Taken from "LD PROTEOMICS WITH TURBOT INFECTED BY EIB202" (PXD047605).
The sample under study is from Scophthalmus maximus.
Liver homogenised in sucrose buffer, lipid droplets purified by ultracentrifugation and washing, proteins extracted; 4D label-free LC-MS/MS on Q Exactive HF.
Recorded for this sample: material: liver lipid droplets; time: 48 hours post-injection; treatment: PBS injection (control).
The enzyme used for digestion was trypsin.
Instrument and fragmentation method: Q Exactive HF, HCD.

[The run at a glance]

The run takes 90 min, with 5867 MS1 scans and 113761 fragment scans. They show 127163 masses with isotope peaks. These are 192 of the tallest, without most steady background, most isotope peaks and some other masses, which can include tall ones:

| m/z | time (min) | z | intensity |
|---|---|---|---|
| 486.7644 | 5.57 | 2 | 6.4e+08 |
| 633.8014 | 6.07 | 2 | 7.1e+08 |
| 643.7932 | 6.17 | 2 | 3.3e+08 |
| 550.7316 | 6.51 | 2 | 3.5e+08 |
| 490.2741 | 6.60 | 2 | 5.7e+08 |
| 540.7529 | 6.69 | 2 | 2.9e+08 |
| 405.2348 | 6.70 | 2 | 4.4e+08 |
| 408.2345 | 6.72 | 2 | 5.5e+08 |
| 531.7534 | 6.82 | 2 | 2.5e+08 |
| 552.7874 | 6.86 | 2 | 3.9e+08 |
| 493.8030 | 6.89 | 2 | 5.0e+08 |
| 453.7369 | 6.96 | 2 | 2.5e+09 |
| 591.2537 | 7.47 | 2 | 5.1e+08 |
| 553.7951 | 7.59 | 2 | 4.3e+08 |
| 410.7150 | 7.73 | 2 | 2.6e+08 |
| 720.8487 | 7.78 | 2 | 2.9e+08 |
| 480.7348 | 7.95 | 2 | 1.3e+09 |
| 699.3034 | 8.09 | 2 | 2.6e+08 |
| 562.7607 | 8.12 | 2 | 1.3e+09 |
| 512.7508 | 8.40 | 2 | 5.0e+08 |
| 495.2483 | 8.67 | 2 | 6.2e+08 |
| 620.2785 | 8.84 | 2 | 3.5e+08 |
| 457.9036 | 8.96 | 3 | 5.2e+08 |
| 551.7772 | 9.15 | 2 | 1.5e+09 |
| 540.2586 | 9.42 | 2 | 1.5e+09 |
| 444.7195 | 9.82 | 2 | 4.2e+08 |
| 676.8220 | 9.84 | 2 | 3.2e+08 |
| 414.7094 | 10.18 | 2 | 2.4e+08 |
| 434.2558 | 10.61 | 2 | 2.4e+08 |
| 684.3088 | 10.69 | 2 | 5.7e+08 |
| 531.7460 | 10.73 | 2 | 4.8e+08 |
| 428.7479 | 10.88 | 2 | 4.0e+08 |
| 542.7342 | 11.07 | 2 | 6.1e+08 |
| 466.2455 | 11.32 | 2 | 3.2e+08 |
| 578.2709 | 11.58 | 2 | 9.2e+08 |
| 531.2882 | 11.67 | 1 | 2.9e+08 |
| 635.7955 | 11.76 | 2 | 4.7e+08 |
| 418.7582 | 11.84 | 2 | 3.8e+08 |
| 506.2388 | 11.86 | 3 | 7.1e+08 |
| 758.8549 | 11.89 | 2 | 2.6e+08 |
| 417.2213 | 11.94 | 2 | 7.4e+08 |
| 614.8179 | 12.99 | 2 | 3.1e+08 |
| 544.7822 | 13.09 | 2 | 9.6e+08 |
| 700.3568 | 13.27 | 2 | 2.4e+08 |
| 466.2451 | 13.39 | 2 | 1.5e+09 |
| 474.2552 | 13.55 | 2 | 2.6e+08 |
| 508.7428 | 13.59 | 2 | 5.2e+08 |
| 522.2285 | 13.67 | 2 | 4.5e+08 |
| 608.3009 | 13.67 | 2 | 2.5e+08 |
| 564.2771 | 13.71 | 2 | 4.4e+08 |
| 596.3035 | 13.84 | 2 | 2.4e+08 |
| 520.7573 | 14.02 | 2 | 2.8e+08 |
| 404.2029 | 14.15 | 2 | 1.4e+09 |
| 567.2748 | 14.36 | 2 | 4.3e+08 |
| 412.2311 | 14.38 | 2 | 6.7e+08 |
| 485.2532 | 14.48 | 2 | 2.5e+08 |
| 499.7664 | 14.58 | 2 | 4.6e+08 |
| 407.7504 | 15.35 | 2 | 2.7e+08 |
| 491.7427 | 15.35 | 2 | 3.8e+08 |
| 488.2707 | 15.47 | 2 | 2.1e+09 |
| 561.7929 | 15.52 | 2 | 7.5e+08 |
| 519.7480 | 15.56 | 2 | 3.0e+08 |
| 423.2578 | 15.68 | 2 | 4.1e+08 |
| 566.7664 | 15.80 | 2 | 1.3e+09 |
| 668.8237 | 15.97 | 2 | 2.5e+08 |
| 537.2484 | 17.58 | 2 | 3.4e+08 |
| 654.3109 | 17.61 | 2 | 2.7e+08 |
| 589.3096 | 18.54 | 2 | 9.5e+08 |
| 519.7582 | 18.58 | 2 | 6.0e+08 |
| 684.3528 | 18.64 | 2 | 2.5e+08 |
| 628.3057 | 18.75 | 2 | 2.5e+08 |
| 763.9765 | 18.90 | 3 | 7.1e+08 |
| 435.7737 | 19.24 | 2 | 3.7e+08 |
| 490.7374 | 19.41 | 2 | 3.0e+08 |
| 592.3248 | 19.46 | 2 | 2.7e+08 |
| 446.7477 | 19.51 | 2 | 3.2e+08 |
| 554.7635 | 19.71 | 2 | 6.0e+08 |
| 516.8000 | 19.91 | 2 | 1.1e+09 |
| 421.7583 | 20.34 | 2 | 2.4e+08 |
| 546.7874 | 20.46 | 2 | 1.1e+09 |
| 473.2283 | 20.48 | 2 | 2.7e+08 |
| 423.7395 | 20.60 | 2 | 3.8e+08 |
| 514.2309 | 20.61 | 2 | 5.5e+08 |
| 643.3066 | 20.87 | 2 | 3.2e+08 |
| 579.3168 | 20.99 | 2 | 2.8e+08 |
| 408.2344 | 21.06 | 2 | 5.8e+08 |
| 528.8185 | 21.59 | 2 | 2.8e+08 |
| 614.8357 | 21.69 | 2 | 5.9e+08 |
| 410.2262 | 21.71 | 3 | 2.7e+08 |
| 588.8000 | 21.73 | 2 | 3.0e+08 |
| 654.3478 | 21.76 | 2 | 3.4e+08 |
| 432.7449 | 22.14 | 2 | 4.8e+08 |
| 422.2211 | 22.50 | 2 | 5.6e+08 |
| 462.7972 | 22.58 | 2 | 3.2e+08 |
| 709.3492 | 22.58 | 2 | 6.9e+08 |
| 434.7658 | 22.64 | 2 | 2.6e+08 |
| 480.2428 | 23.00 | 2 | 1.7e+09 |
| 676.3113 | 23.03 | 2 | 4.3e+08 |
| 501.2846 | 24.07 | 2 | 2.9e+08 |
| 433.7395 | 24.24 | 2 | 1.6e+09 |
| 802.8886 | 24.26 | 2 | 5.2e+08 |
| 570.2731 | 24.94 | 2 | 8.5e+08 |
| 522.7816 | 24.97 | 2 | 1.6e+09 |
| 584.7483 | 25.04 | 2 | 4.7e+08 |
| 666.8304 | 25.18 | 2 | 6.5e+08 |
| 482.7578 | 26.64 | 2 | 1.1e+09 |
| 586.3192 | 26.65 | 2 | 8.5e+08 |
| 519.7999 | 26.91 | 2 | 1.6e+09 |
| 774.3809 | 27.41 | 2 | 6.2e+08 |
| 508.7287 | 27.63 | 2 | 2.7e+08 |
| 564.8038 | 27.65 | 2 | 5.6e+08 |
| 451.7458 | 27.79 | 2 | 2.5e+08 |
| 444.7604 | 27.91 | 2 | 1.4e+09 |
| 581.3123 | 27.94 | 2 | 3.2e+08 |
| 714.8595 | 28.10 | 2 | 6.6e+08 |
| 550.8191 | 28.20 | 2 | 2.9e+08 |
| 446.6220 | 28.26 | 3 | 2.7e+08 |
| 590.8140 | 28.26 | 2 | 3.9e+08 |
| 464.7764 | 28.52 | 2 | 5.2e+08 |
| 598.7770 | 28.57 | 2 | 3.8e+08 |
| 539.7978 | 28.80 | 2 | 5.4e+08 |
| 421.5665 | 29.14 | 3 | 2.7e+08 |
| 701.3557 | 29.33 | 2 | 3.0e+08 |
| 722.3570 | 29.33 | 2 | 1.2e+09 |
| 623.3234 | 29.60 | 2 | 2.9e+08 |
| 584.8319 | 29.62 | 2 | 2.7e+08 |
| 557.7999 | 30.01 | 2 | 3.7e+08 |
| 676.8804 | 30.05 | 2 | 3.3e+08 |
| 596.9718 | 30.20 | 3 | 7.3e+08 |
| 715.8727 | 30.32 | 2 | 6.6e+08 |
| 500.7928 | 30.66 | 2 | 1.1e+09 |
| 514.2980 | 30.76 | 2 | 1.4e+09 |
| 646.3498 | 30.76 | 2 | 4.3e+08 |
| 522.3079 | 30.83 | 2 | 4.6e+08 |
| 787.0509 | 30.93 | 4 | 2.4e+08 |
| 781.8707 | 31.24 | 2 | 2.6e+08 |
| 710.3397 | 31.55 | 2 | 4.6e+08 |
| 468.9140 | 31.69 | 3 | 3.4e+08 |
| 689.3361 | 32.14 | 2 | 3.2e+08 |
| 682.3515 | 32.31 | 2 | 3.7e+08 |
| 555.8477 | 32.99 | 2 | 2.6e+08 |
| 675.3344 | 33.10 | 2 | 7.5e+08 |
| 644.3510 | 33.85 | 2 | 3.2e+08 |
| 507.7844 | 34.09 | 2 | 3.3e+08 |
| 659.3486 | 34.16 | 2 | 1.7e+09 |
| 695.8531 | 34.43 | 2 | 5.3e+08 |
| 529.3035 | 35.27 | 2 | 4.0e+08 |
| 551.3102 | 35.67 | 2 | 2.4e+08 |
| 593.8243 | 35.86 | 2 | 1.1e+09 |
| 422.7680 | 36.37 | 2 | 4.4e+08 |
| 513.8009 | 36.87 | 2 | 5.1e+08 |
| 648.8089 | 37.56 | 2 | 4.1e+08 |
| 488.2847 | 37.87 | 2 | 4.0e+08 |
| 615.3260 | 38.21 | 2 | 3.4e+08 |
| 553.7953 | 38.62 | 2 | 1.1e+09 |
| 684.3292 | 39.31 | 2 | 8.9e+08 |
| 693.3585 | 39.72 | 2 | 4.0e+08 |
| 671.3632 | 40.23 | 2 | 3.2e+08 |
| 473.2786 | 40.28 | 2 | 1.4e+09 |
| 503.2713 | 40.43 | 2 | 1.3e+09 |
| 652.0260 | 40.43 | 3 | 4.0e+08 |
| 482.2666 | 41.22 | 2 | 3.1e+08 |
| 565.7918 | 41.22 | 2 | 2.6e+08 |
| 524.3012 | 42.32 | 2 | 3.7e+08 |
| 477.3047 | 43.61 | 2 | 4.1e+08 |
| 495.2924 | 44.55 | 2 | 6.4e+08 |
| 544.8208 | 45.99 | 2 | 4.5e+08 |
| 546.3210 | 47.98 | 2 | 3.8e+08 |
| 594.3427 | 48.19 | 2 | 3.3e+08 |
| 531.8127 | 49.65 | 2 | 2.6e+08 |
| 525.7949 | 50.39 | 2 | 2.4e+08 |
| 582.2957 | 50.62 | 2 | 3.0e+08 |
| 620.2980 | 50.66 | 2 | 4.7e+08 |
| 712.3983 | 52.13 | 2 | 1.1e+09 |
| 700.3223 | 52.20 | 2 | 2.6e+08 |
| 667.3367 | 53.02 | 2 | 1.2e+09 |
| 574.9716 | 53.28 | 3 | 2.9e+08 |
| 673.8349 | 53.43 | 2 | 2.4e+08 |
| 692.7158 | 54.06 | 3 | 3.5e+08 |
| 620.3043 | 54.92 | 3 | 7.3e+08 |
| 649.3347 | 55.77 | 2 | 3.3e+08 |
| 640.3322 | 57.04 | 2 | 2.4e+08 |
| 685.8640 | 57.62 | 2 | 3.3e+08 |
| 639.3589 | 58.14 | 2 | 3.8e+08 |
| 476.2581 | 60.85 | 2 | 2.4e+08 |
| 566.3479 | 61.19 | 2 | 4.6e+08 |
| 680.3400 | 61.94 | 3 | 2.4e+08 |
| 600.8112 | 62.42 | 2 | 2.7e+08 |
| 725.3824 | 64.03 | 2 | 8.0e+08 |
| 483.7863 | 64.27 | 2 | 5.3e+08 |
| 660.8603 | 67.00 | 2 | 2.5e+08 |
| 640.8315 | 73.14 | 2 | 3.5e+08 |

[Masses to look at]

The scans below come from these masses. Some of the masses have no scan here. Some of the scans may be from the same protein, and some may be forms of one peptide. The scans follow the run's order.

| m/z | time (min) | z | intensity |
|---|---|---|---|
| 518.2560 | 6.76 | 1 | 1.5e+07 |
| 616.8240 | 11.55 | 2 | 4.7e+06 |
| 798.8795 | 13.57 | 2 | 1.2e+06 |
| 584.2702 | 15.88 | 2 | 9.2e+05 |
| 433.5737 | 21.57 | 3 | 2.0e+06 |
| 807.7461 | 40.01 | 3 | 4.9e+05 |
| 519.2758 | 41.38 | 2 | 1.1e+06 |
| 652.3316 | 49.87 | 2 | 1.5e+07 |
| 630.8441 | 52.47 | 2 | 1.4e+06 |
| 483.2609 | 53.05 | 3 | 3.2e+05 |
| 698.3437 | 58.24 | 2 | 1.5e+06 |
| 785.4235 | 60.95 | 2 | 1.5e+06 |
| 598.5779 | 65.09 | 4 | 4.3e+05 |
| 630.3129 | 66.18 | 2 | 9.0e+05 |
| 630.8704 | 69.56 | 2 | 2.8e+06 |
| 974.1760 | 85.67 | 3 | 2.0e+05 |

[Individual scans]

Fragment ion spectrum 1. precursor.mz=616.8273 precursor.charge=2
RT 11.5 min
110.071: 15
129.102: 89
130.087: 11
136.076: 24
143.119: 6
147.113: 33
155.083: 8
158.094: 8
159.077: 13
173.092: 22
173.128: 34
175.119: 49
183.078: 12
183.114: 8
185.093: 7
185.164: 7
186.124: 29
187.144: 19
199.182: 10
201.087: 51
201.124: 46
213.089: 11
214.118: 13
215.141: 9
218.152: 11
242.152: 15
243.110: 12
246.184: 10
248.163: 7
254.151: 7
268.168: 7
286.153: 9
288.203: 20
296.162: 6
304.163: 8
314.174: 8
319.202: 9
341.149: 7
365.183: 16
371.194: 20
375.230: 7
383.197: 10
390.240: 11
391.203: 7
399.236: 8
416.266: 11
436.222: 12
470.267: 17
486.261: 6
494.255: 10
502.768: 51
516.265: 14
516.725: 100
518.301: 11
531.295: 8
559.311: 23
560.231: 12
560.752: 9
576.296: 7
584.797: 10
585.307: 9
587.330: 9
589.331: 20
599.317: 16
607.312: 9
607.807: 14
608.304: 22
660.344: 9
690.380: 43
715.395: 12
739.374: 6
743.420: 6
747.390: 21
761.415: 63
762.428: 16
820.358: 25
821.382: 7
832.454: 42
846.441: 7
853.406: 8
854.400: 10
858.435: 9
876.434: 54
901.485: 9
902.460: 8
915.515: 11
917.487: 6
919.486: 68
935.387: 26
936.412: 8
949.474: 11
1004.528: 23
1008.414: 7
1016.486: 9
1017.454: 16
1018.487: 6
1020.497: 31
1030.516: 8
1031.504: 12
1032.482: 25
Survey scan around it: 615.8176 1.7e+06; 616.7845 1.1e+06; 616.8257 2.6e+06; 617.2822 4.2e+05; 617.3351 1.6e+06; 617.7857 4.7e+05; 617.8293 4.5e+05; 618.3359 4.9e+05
Peptide candidates:
#1 EALSAATAQAATK: almost certain, 99%
Protein: Putative vacuolar protein sorting-associated protein 13C isoform 2 (SMAX5B_007987, A0A2U9BB69)
Assignments: y1+ +K at 147.113, y2+ +T at 248.163, y3+ +A at 319.202, y4+ +A at 390.240, y5+ +Q at 518.301, y6+ +A at 589.331, y7+ +T at 690.380, y8+ +A at 761.415, y9+ +A at 832.454, y10+ +S at 919.486, b2+ +EA at 201.087, b3+ +L at 314.174, y1-H2O+ at 129.102, y1-NH3+ at 130.087, y10-H2O+ at 901.485, y10-NH3+ at 902.460, b2-H2O+ at 183.078, b3-H2O+ at 296.162, b4-H2O+ at 383.197, a2+ at 173.092

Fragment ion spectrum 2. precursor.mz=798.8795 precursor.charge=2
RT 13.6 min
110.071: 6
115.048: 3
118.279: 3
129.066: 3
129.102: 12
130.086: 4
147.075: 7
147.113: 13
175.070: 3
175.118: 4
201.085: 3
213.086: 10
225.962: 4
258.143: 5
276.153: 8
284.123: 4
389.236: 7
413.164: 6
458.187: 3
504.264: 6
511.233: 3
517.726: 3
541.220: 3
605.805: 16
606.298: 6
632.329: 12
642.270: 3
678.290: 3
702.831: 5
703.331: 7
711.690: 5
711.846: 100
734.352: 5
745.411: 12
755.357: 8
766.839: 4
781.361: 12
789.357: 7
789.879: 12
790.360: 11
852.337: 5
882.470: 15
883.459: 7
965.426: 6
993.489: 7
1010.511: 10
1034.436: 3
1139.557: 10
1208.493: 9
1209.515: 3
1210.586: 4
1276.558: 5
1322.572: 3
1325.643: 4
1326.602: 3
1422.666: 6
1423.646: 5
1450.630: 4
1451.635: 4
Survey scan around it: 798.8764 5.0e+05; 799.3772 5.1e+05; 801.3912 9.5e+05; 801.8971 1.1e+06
Peptide candidates:
#1 SSPDAEQHIQDLEK: almost certain, 99%
Protein: Putative vacuolar protein sorting-associated protein 13C isoform 2 (SMAX5B_007987, A0A2U9BB69)
Assignments: y1+ +K at 147.113, y2+ +E at 276.153, y3+ +L at 389.236, y4+ +D at 504.264, y5+ +Q at 632.329, y6+ +I at 745.411, y7+ +H at 882.470, y8+ +Q at 1010.511, y9+ +E at 1139.557, y10+ +A at 1210.586, y10++ at 605.805, y11+ +D at 1325.643, y12+ +P at 1422.666, y12++ at 711.846, y13++ +S at 755.357, b2+ +SS at 175.070, b5+ +PDA at 458.187, b8+ +EQH at 852.337, b9+ +I at 965.426, b11+ +QD at 1208.493, b13+ +LE at 1450.630, y1-H2O+ at 129.102, y1-NH3+ at 130.086, y2-H2O+ at 258.143, y8-NH3+ at 993.489, y12-H2O++ at 702.831, y12-NH3++ at 703.331, a2+ at 147.075, precursor-H2O++ at 789.879, precursor-NH3++ at 790.360, internal-AE at 201.085, internal-PD at 213.086, internal-PDA at 284.123, internal-PDAE at 413.164, internal-PDAEQ at 541.220, imm H at 110.071, b13+ isotope at 1451.635

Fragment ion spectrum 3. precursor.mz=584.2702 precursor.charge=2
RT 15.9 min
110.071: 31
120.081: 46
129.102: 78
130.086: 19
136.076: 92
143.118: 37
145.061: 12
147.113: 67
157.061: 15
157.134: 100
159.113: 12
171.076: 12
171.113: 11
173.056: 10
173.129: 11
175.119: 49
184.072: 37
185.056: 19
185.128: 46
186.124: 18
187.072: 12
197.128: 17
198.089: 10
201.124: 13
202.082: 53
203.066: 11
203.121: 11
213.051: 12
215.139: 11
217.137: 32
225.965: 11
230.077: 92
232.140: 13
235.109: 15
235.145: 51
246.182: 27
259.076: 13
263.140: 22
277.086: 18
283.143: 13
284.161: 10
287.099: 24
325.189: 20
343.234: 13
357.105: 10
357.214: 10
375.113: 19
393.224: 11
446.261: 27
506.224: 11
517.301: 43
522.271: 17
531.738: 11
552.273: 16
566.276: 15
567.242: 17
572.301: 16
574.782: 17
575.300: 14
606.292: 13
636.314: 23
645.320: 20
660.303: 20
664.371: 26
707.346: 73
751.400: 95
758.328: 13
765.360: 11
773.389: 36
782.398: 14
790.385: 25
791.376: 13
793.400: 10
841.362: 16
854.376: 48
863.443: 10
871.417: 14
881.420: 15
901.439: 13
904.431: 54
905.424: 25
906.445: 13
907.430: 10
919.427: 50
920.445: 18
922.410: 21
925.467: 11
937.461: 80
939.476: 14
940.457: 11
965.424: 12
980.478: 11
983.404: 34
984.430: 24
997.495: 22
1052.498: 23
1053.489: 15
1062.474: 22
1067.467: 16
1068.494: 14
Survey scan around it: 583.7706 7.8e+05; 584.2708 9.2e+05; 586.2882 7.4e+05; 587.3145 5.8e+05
Peptide candidates:
#1 NDGESFAAEVK as its M+1 isotope: almost certain, 99%
Protein: Putative vacuolar protein sorting-associated protein 13C isoform 2 (SMAX5B_007987, A0A2U9BB69)
Assignments: y1+ +K at 147.113, y2+ +V at 246.182, y4+ +AE at 446.261, y5+ +A at 517.301, y6+ +F at 664.371, y7+ +S at 751.400, y9+ +GE at 937.461, y10+ +D at 1052.498, b2+ +ND at 230.077, b3+ +G at 287.099, y1-H2O+ at 129.102, y1-NH3+ at 130.086, y3-H2O+ at 357.214, y9-NH3+ at 920.445, b2-NH3+ at 213.051, a2+ at 202.082, imm F at 120.081

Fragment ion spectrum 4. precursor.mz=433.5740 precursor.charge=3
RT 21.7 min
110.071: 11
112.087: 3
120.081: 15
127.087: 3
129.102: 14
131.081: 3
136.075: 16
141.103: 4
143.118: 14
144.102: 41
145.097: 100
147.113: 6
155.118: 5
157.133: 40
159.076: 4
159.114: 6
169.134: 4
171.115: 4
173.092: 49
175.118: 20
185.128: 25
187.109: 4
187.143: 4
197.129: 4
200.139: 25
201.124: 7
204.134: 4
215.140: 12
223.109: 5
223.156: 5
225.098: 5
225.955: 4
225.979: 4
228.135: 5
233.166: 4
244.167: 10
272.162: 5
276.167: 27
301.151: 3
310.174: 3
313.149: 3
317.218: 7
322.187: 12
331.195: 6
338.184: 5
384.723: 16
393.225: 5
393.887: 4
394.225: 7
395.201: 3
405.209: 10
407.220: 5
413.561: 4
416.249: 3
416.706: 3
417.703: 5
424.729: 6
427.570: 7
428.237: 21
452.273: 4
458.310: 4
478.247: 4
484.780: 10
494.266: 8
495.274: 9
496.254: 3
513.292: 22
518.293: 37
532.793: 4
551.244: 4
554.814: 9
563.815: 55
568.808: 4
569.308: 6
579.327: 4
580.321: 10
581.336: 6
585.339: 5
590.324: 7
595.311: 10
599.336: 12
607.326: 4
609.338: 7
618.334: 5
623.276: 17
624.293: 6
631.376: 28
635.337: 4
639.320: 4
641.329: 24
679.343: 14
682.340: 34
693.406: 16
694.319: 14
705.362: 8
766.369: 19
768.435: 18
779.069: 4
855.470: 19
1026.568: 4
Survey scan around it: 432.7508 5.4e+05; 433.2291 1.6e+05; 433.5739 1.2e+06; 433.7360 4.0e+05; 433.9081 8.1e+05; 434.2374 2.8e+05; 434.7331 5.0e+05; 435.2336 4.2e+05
Peptide candidates:
#1 TATGLSHIIETR: almost certain, 99%
Protein: Putative vacuolar protein sorting-associated protein 13C isoform 2 (SMAX5B_007987, A0A2U9BB69)
Assignments: y1+ +R at 175.118, y2+ +T at 276.167, y3+ +E at 405.209, y4+ +I at 518.293, y5+ +I at 631.376, y6+ +H at 768.435, y6++ at 384.723, y7+ +S at 855.470, y7++ at 428.237, y8++ +L at 484.780, y9++ +G at 513.292, y10++ +T at 563.815, y11++ +A at 599.336, b2+ +TA at 173.092, y10-H2O++ at 554.814, y11-H2O++ at 590.324, b4-H2O+ at 313.149, a2+ at 145.097, precursor-H2O+++ at 427.570, internal-TG-CO at 131.081, internal-TG at 159.076, internal-LS at 201.124, internal-SH at 225.098, internal-TGL at 272.162, internal-LSH at 338.184, internal-GLSH at 395.201, imm H at 110.071, imm R-NH3 at 112.087

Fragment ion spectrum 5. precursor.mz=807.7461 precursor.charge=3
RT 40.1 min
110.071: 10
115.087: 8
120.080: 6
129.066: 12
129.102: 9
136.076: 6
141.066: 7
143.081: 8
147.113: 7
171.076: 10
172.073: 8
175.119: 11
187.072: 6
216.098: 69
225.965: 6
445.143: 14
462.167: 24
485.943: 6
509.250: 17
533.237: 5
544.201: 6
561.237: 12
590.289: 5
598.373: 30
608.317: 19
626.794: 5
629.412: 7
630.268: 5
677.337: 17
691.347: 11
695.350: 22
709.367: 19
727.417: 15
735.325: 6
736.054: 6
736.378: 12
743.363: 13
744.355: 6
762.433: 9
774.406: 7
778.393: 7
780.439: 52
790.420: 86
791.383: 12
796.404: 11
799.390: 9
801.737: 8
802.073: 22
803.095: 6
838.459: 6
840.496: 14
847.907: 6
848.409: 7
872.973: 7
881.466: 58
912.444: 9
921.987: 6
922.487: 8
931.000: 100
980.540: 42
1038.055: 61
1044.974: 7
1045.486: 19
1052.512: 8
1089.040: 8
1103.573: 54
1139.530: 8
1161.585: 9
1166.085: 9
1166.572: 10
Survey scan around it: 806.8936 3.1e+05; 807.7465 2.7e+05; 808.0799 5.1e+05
Peptide candidates:
#1 TNMDVVSDRPHSELLEPVNLR: almost certain, 99%
Protein: Putative vacuolar protein sorting-associated protein 13C isoform 2 (SMAX5B_007987, A0A2U9BB69)
Assignments: y1+ +R at 175.119, y5+ at 598.373, y6+ +E at 727.417, y7+ +L at 840.496, y13++ at 780.439, y15++ +SD at 881.466, y16++ +V at 931.000, y17++ +V at 980.540, y18++ +D at 1038.055, y19++ +M at 1103.573, y19+++ at 736.054, b2+ +TN at 216.098, b4+ +MD at 462.167, b5+ +V at 561.237, b11++ at 626.794, b14++ +SEL at 791.383, b15++ +L at 847.907, b16++ +E at 912.444, y16-H2O++ at 921.987, y16-NH3++ at 922.487, b4-NH3+ at 445.143, b5-NH3+ at 544.201, precursor-H2O+++ at 801.737, precursor-NH3+++ at 802.073, imm H at 110.071, b15++ isotope at 848.409

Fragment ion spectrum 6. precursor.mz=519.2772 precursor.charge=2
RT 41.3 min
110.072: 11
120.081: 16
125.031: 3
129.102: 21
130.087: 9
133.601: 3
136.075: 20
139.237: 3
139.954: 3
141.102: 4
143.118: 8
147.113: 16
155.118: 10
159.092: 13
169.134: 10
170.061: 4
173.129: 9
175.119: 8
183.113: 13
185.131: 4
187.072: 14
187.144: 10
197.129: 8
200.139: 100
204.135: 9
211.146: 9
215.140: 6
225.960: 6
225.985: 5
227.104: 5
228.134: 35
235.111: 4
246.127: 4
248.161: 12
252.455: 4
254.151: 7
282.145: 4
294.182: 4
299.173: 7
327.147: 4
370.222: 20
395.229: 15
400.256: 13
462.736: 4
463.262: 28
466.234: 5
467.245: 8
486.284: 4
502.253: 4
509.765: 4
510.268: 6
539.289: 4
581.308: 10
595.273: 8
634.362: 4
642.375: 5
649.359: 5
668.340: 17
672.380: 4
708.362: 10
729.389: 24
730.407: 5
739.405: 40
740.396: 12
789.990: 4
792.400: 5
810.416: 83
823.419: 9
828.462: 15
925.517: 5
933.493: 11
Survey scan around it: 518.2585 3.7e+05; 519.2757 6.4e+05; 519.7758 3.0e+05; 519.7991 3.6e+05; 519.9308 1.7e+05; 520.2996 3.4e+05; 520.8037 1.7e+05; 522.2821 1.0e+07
Peptide candidates:
#1 NLAASWFTK: almost certain, 99%
Protein: Putative vacuolar protein sorting-associated protein 13C isoform 2 (SMAX5B_007987, A0A2U9BB69)
Assignments: y1+ +K at 147.113, y2+ +T at 248.161, y3+ +F at 395.229, y4+ +W at 581.308, y5+ +S at 668.340, y7+ +AA at 810.416, b2+ +NL at 228.134, b3+ +A at 299.173, y1-H2O+ at 129.102, y1-NH3+ at 130.087, y7-H2O+ at 792.400, b3-NH3+ at 282.145, a2+ at 200.139, precursor-H2O++ at 510.268, internal-LA at 185.131, imm F at 120.081, imm W at 159.092

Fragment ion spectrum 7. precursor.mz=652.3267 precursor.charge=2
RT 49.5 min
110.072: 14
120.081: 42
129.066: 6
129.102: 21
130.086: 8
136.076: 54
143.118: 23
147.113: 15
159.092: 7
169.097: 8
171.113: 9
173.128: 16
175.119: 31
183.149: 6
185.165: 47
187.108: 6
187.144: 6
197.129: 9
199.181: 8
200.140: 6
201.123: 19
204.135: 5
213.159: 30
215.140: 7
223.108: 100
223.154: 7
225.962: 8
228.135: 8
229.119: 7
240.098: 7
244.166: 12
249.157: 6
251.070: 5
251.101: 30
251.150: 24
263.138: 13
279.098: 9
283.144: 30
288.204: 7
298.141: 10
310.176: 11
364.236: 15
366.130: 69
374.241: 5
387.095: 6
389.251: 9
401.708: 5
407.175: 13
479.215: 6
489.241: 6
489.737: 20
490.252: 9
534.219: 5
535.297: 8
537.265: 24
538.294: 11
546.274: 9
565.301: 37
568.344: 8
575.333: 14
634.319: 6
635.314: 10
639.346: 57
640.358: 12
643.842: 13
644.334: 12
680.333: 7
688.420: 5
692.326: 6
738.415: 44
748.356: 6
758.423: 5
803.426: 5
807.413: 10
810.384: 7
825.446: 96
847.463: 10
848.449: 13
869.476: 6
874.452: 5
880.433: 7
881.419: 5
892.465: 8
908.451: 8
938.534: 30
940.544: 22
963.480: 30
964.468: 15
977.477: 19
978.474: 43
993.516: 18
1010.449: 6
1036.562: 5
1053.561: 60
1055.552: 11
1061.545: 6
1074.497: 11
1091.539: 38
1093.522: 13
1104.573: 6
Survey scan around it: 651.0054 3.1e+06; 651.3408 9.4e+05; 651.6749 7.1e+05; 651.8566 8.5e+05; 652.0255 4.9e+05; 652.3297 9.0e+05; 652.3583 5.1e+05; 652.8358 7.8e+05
Peptide candidates:
#1 SYDLSVTSYLR: highly likely, 90%
Protein: Putative vacuolar protein sorting-associated protein 13C isoform 2 (SMAX5B_007987, A0A2U9BB69)
Assignments: y1+ +R at 175.119, y2+ +L at 288.204, y4+ +SY at 538.294, y5+ +T at 639.346, y6+ +V at 738.415, y7+ +S at 825.446, y8+ +L at 938.534, y9+ +D at 1053.561, b2+ +SY at 251.101, b3+ +D at 366.130, b4+ +L at 479.215, b7-H2O+ at 748.356, a2+ at 223.108, imm Y at 136.076

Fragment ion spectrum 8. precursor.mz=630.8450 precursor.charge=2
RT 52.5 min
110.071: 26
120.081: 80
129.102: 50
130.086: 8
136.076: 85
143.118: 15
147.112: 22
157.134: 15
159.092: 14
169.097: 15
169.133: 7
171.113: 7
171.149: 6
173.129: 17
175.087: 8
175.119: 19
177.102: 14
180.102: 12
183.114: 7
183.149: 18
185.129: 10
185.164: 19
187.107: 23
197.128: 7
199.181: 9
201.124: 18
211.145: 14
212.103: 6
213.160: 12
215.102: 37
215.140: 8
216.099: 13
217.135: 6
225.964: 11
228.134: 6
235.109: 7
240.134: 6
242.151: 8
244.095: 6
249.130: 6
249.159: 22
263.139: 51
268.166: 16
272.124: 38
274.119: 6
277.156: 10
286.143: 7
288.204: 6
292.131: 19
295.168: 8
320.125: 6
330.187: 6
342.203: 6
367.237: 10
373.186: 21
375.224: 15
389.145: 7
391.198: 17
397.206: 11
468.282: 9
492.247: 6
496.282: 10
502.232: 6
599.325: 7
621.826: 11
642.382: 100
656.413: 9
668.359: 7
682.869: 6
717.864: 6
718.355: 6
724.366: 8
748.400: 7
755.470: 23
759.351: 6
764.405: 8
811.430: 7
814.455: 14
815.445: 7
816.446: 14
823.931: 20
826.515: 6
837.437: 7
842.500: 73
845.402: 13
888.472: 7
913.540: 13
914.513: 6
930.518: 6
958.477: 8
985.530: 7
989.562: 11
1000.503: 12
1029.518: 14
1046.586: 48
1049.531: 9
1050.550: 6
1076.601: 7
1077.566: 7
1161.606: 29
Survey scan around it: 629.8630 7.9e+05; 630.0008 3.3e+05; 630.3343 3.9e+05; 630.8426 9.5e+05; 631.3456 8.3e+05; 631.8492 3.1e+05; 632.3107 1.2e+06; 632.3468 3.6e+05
Peptide candidates:
#1 VDGFSLPAVVEK: almost certain, 99%
Protein: Putative vacuolar protein sorting-associated protein 13C isoform 2 (SMAX5B_007987, A0A2U9BB69)
Assignments: y1+ +K at 147.112, y3+ +VE at 375.224, y6+ +PAV at 642.382, y7+ +L at 755.470, y8+ +S at 842.500, y9+ +F at 989.562, y10+ +G at 1046.586, y11+ +D at 1161.606, b2+ +VD at 215.102, b3+ +G at 272.124, b10+ at 985.530, y1-H2O+ at 129.102, y1-NH3+ at 130.086, a2+ at 187.107, internal-PAV at 268.166, internal-GFS-H2O at 274.119, internal-GFS at 292.131, internal-DGF at 320.125, imm F at 120.081

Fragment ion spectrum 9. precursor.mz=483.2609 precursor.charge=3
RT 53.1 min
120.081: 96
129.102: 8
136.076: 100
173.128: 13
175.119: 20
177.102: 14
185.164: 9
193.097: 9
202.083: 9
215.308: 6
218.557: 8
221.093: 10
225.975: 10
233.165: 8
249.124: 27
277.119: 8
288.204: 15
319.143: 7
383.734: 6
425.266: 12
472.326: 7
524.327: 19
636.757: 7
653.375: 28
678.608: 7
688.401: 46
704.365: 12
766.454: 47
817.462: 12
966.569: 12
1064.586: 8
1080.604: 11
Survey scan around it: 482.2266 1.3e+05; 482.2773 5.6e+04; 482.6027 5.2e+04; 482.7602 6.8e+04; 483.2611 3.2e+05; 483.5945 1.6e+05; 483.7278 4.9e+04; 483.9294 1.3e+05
Peptide candidates:
#1 YGFNSILEVHIR: almost certain, 99%
Protein: Putative vacuolar protein sorting-associated protein 13C isoform 2 (SMAX5B_007987, A0A2U9BB69)
Assignments: y1+ +R at 175.119, y2+ +I at 288.204, y3+ +H at 425.266, y4+ +V at 524.327, y5+ +E at 653.375, y6+ +L at 766.454, y6++ at 383.734, y8+ +SI at 966.569, y9+ +N at 1080.604, b2+ +YG at 221.093, a2+ at 193.097, internal-NS at 202.083, internal-GFN at 319.143, imm F at 120.081, imm Y at 136.076

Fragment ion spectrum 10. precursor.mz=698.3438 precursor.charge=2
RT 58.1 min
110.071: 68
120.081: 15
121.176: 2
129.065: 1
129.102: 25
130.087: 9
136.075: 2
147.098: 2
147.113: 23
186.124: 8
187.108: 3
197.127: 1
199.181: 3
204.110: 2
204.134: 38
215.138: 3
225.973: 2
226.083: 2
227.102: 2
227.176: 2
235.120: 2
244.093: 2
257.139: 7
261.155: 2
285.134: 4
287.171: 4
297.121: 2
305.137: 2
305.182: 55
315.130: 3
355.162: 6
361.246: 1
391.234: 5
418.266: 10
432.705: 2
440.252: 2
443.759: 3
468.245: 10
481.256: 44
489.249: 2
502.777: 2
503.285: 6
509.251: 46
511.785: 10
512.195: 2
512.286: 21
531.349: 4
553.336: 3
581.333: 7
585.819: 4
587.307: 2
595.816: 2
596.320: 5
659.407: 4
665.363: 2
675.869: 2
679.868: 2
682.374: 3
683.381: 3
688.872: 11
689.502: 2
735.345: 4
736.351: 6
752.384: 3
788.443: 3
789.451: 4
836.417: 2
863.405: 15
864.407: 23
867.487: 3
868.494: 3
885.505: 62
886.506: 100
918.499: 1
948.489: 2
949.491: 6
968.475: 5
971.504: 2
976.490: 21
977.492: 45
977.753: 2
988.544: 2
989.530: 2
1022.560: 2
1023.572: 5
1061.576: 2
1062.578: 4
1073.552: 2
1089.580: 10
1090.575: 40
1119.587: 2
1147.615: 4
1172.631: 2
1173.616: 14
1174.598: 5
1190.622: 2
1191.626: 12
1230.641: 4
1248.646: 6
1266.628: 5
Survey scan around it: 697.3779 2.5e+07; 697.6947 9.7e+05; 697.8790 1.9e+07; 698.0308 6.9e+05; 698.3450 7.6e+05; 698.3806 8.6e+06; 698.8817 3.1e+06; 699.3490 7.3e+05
Peptide candidates:
#1 ENALSEFDVPFK: highly likely, 90%
Protein: Putative vacuolar protein sorting-associated protein 13C isoform 2 (SMAX5B_007987, A0A2U9BB69)
Assignments: y1+ +K at 147.113, y3+ +PF at 391.234, y8+ at 968.475, y11+ +NAL at 1266.628, b2+ +EN at 244.093, b3+ +A at 315.130, y1-H2O+ at 129.102, y1-NH3+ at 130.087, y7-NH3+ at 864.407, b2-H2O+ at 226.083, b3-H2O+ at 297.121, imm F at 120.081

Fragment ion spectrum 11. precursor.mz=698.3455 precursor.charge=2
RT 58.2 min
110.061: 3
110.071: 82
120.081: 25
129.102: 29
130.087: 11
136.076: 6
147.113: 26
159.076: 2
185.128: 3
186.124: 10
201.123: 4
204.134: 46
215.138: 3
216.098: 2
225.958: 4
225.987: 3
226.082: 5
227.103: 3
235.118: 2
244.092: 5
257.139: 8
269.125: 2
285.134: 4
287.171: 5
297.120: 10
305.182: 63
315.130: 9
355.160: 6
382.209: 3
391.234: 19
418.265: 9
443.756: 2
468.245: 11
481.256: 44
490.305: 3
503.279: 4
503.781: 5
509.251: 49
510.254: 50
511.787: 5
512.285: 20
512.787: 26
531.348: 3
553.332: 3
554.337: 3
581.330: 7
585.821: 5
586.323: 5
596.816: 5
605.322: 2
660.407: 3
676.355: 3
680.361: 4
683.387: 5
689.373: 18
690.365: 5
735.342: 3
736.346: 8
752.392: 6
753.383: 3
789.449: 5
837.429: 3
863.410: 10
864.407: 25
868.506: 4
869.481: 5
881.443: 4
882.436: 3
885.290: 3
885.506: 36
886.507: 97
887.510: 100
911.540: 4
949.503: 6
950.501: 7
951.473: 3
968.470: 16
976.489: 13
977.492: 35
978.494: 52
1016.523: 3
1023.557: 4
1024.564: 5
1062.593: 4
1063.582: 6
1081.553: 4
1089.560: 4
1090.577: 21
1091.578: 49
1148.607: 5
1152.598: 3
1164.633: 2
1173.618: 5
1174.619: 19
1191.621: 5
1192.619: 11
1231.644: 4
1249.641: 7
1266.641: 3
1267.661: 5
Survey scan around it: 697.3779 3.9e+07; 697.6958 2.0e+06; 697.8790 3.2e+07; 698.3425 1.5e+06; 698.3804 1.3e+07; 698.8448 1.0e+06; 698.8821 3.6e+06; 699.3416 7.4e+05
Same precursor as scan 10 and at about the same time. Recurring here: that scan's b2+, b3+, y1+, y3+, y8+ and y11+.
Peptide candidates:
#1 ENALSEFDVPFK: highly likely, 90%
Protein: Putative vacuolar protein sorting-associated protein 13C isoform 2 (SMAX5B_007987, A0A2U9BB69)
Assignments: y1+ +K at 147.113, y3+ +PF at 391.234, y4+ +V at 490.305, y5+ +D at 605.322, y6+ +F at 752.392, y7+ +E at 881.443, y8+ +S at 968.470, y9+ +L at 1081.553, y10+ +A at 1152.598, y11+ +N at 1266.641, b2+ +EN at 244.092, b3+ +A at 315.130, y1-H2O+ at 129.102, y1-NH3+ at 130.087, y7-NH3+ at 864.407, b2-H2O+ at 226.082, b3-H2O+ at 297.120, a2+ at 216.098, imm F at 120.081

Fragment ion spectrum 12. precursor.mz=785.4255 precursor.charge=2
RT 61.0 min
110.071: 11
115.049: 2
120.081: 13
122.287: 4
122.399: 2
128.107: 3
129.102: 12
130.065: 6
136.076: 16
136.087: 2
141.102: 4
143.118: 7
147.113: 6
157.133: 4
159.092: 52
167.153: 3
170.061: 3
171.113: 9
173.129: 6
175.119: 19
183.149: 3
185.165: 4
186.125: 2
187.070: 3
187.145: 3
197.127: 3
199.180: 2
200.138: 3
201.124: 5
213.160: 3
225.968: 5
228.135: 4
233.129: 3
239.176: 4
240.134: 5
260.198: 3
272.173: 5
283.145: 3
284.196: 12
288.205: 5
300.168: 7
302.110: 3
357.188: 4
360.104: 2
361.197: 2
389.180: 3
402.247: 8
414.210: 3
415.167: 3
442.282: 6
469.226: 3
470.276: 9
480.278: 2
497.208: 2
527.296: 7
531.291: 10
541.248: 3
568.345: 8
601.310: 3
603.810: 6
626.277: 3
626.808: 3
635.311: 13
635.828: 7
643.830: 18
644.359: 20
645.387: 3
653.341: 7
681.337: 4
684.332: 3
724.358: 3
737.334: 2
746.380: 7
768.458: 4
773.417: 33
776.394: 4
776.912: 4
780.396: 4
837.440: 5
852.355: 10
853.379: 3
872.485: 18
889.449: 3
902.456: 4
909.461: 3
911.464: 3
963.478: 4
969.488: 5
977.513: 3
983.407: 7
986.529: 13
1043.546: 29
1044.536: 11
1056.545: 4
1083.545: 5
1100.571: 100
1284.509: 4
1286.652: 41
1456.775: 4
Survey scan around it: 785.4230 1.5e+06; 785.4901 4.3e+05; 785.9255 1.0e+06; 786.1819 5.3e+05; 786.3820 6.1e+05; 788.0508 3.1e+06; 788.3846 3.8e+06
Peptide candidates:
#1 IGIWGGNVELENLR: almost certain, 99%
Protein: Putative vacuolar protein sorting-associated protein 13C isoform 2 (SMAX5B_007987, A0A2U9BB69)
Assignments: y1+ +R at 175.119, y2+ +L at 288.205, y3+ +N at 402.247, y4+ +E at 531.291, y6+ +EL at 773.417, y7+ +V at 872.485, y8+ +N at 986.529, y9+ +G at 1043.546, y10+ +G at 1100.571, y11+ +W at 1286.652, y11++ at 643.830, b2+ +IG at 171.113, b3+ +I at 284.196, b4+ +W at 470.276, b5+ +G at 527.296, y10-NH3+ at 1083.545, y11-NH3++ at 635.311, b7-NH3+ at 681.337, a2+ at 143.118, a4+ at 442.282, precursor-NH3++ at 776.912, internal-GG at 115.049, internal-NL-CO at 200.138, internal-NL at 228.135, imm W at 159.092

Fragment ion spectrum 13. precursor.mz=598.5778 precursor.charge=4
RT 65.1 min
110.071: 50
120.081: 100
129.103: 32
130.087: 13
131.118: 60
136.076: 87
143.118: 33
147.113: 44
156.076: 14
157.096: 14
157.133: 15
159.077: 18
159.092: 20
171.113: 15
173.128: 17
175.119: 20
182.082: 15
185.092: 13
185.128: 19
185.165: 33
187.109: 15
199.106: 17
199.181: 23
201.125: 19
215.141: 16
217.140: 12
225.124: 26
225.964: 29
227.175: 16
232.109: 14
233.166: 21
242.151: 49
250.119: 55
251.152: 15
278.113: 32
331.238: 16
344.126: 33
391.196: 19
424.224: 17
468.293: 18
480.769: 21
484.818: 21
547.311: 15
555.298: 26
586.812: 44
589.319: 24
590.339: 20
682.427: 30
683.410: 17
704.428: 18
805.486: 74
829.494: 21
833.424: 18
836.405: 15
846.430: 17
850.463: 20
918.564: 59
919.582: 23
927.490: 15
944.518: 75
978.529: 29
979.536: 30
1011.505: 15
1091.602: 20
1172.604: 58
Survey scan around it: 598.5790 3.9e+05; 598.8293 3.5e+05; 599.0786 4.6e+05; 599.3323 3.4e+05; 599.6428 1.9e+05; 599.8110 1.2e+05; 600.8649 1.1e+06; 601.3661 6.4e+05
Peptide candidates:
#1 LQGTSIQHILQPMDFTLHLAK: almost certain, 99%
Protein: Putative vacuolar protein sorting-associated protein 13C isoform 2 (SMAX5B_007987, A0A2U9BB69)
Assignments: y1+ +K at 147.113, y3+ +LA at 331.238, y4+ +H at 468.293, y6+ +TL at 682.427, y7+ +F at 829.494, y8+ +D at 944.518, y10+ +PM at 1172.604, y10++ at 586.812, y14+++ at 555.298, b2+ +LQ at 242.151, b9+ at 978.529, b10+ +L at 1091.602, y1-H2O+ at 129.103, y1-NH3+ at 130.087, y2-NH3+ at 201.125, y8-NH3+ at 927.490, b2-NH3+ at 225.124, b8-H2O++ at 424.224, b9-H2O++ at 480.769, b15-H2O++ at 846.430, internal-PMD at 344.126, imm H at 110.071, imm F at 120.081, b9+ isotope at 979.536

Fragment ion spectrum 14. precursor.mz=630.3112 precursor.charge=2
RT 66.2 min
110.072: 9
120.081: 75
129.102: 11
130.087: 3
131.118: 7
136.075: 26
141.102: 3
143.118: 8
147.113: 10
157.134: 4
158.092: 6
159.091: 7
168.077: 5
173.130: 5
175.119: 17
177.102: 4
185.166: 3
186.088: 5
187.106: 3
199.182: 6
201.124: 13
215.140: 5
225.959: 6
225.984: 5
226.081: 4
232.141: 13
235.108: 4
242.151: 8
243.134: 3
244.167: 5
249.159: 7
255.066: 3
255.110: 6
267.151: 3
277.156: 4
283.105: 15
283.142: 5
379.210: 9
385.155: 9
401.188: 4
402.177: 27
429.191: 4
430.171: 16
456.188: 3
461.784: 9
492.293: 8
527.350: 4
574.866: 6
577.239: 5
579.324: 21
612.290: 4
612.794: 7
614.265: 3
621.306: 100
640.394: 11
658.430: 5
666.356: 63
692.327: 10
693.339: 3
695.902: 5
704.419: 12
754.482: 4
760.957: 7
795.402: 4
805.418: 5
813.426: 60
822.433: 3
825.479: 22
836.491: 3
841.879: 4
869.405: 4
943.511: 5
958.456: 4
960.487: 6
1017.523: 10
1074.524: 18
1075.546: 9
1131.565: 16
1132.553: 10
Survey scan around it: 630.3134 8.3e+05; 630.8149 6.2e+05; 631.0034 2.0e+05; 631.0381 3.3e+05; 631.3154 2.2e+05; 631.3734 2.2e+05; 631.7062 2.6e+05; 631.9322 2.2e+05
Peptide candidates:
#1 QGGGFFSSLFGR: almost certain, 99%
Protein: Putative vacuolar protein sorting-associated protein 13C isoform 2 (SMAX5B_007987, A0A2U9BB69)
Assignments: y1+ +R at 175.119, y2+ +G at 232.141, y3+ +F at 379.210, y4+ +L at 492.293, y5+ +S at 579.324, y6+ +S at 666.356, y7+ +F at 813.426, y8+ +F at 960.487, y9+ +G at 1017.523, y10+ +G at 1074.524, y11+ +G at 1131.565, b2+ +QG at 186.088, y7-H2O+ at 795.402, b2-H2O+ at 168.077, b3-NH3+ at 226.081, b4-NH3+ at 283.105, b5-H2O+ at 429.191, b5-NH3+ at 430.171, b6-NH3+ at 577.239, a2+ at 158.092, precursor-H2O++ at 621.306, internal-SL-CO at 173.130, internal-SL at 201.124, internal-FS at 235.108, imm F at 120.081

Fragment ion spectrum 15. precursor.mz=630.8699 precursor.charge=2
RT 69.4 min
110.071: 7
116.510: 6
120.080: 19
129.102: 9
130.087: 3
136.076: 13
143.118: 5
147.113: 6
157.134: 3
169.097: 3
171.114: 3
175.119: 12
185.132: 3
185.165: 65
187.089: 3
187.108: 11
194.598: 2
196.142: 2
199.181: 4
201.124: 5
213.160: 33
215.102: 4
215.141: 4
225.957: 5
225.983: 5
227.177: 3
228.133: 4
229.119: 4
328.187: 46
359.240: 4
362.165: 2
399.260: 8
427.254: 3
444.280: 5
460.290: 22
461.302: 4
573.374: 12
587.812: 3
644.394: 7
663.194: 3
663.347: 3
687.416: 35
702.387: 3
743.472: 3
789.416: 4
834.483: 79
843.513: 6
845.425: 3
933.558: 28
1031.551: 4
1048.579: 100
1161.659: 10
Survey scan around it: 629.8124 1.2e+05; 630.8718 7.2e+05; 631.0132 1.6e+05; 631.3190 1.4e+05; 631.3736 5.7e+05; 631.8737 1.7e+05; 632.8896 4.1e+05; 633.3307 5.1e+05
Peptide candidates:
#1 VLDVFNITLAR: almost certain, 99%
Protein: Putative vacuolar protein sorting-associated protein 13C isoform 2 (SMAX5B_007987, A0A2U9BB69)
Assignments: y1+ +R at 175.119, y3+ +LA at 359.240, y4+ +T at 460.290, y5+ +I at 573.374, y6+ +N at 687.416, y7+ +F at 834.483, y8+ +V at 933.558, y9+ +D at 1048.579, y10+ +L at 1161.659, b2+ +VL at 213.160, b3+ +D at 328.187, b4+ +V at 427.254, y9-NH3+ at 1031.551, a2+ at 185.165, a4+ at 399.260, internal-DV-CO at 187.108, internal-LD-CO at 201.124, internal-DV at 215.102, internal-IT at 215.141, internal-NI at 228.133, internal-LD at 229.119, imm F at 120.080

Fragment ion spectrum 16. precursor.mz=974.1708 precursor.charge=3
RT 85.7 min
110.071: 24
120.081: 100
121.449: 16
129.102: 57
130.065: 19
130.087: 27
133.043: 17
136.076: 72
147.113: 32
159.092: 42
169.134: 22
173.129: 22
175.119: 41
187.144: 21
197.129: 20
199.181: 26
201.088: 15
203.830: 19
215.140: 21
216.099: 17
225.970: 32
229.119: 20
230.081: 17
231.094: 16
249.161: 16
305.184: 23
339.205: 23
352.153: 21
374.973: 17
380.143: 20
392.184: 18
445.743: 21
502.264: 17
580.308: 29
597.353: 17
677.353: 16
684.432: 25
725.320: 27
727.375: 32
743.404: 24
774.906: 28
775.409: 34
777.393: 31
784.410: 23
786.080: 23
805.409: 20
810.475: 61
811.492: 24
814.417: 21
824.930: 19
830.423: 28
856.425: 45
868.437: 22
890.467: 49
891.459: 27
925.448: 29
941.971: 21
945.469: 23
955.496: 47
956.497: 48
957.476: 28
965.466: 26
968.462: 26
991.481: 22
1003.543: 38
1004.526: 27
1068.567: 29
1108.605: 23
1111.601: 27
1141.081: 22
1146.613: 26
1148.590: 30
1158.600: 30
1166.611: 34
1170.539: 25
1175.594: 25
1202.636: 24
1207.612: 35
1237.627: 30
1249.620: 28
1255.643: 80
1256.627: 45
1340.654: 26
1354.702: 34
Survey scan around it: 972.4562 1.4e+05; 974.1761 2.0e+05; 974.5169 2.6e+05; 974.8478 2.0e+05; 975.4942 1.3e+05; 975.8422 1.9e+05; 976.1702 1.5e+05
Peptide candidates:
#1 VHSQPVEIIYDALTVNSVVEFFQTGK: highly likely, 90%
Protein: Putative vacuolar protein sorting-associated protein 13C isoform 2 (SMAX5B_007987, A0A2U9BB69)
Assignments: y1+ +K at 147.113, y3+ +TG at 305.184, y5+ +FQ at 580.308, y6+ +F at 727.375, y7+ +E at 856.425, y8+ +V at 955.496, y11+ +NSV at 1255.643, y12+ +V at 1354.702, b7+ at 777.393, b8+ +I at 890.467, b8++ at 445.743, b9+ +I at 1003.543, b10+ +Y at 1166.611, y1-H2O+ at 129.102, y1-NH3+ at 130.087, y11-H2O+ at 1237.627, b10-H2O+ at 1148.590, b14-H2O++ at 774.906, b14-NH3++ at 775.409, b15-NH3++ at 824.930, internal-IYD at 392.184, imm H at 110.071, imm F at 120.081, imm Y at 136.076, y8+ isotope at 956.497

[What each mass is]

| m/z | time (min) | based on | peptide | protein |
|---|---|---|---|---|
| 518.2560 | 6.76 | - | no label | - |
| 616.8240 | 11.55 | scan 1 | EALSAATAQAATK | Putative vacuolar protein sorting-associated protein 13C isoform 2 (A0A2U9BB69) |
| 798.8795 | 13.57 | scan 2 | SSPDAEQHIQDLEK | Putative vacuolar protein sorting-associated protein 13C isoform 2 (A0A2U9BB69) |
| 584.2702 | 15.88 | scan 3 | NDGESFAAEVK as its M+1 isotope | Putative vacuolar protein sorting-associated protein 13C isoform 2 (A0A2U9BB69) |
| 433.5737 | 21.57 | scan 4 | TATGLSHIIETR | Putative vacuolar protein sorting-associated protein 13C isoform 2 (A0A2U9BB69) |
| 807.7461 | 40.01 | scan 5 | TNMDVVSDRPHSELLEPVNLR | Putative vacuolar protein sorting-associated protein 13C isoform 2 (A0A2U9BB69) |
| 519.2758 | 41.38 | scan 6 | NLAASWFTK | Putative vacuolar protein sorting-associated protein 13C isoform 2 (A0A2U9BB69) |
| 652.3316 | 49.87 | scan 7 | SYDLSVTSYLR | Putative vacuolar protein sorting-associated protein 13C isoform 2 (A0A2U9BB69) |
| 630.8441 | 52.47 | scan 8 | VDGFSLPAVVEK | Putative vacuolar protein sorting-associated protein 13C isoform 2 (A0A2U9BB69) |
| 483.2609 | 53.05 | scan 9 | YGFNSILEVHIR | Putative vacuolar protein sorting-associated protein 13C isoform 2 (A0A2U9BB69) |
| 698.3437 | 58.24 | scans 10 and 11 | ENALSEFDVPFK | Putative vacuolar protein sorting-associated protein 13C isoform 2 (A0A2U9BB69) |
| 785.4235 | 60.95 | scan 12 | IGIWGGNVELENLR | Putative vacuolar protein sorting-associated protein 13C isoform 2 (A0A2U9BB69) |
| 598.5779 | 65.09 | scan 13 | LQGTSIQHILQPMDFTLHLAK | Putative vacuolar protein sorting-associated protein 13C isoform 2 (A0A2U9BB69) |
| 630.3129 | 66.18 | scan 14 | QGGGFFSSLFGR | Putative vacuolar protein sorting-associated protein 13C isoform 2 (A0A2U9BB69) |
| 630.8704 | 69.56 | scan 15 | VLDVFNITLAR | Putative vacuolar protein sorting-associated protein 13C isoform 2 (A0A2U9BB69) |
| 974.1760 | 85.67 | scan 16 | VHSQPVEIIYDALTVNSVVEFFQTGK | Putative vacuolar protein sorting-associated protein 13C isoform 2 (A0A2U9BB69) |

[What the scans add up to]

- Scans 1, 2, 3, 4, 5, 6, 7, 8, 9, 10, 11, 12, 13, 14, 15 and 16: 15 peptides of Putative vacuolar protein sorting-associated protein 13C isoform 2 (SMAX5B_007987, A0A2U9BB69). These scans cover residues 29-42, 45-56, 333-344, 379-403, 428-439, 590-615, 637-648, 738-758, 902-912, 1156-1168, 1224-1235, 1274-1282, 1759-1779 and 2210-2220 of its 3690 residues.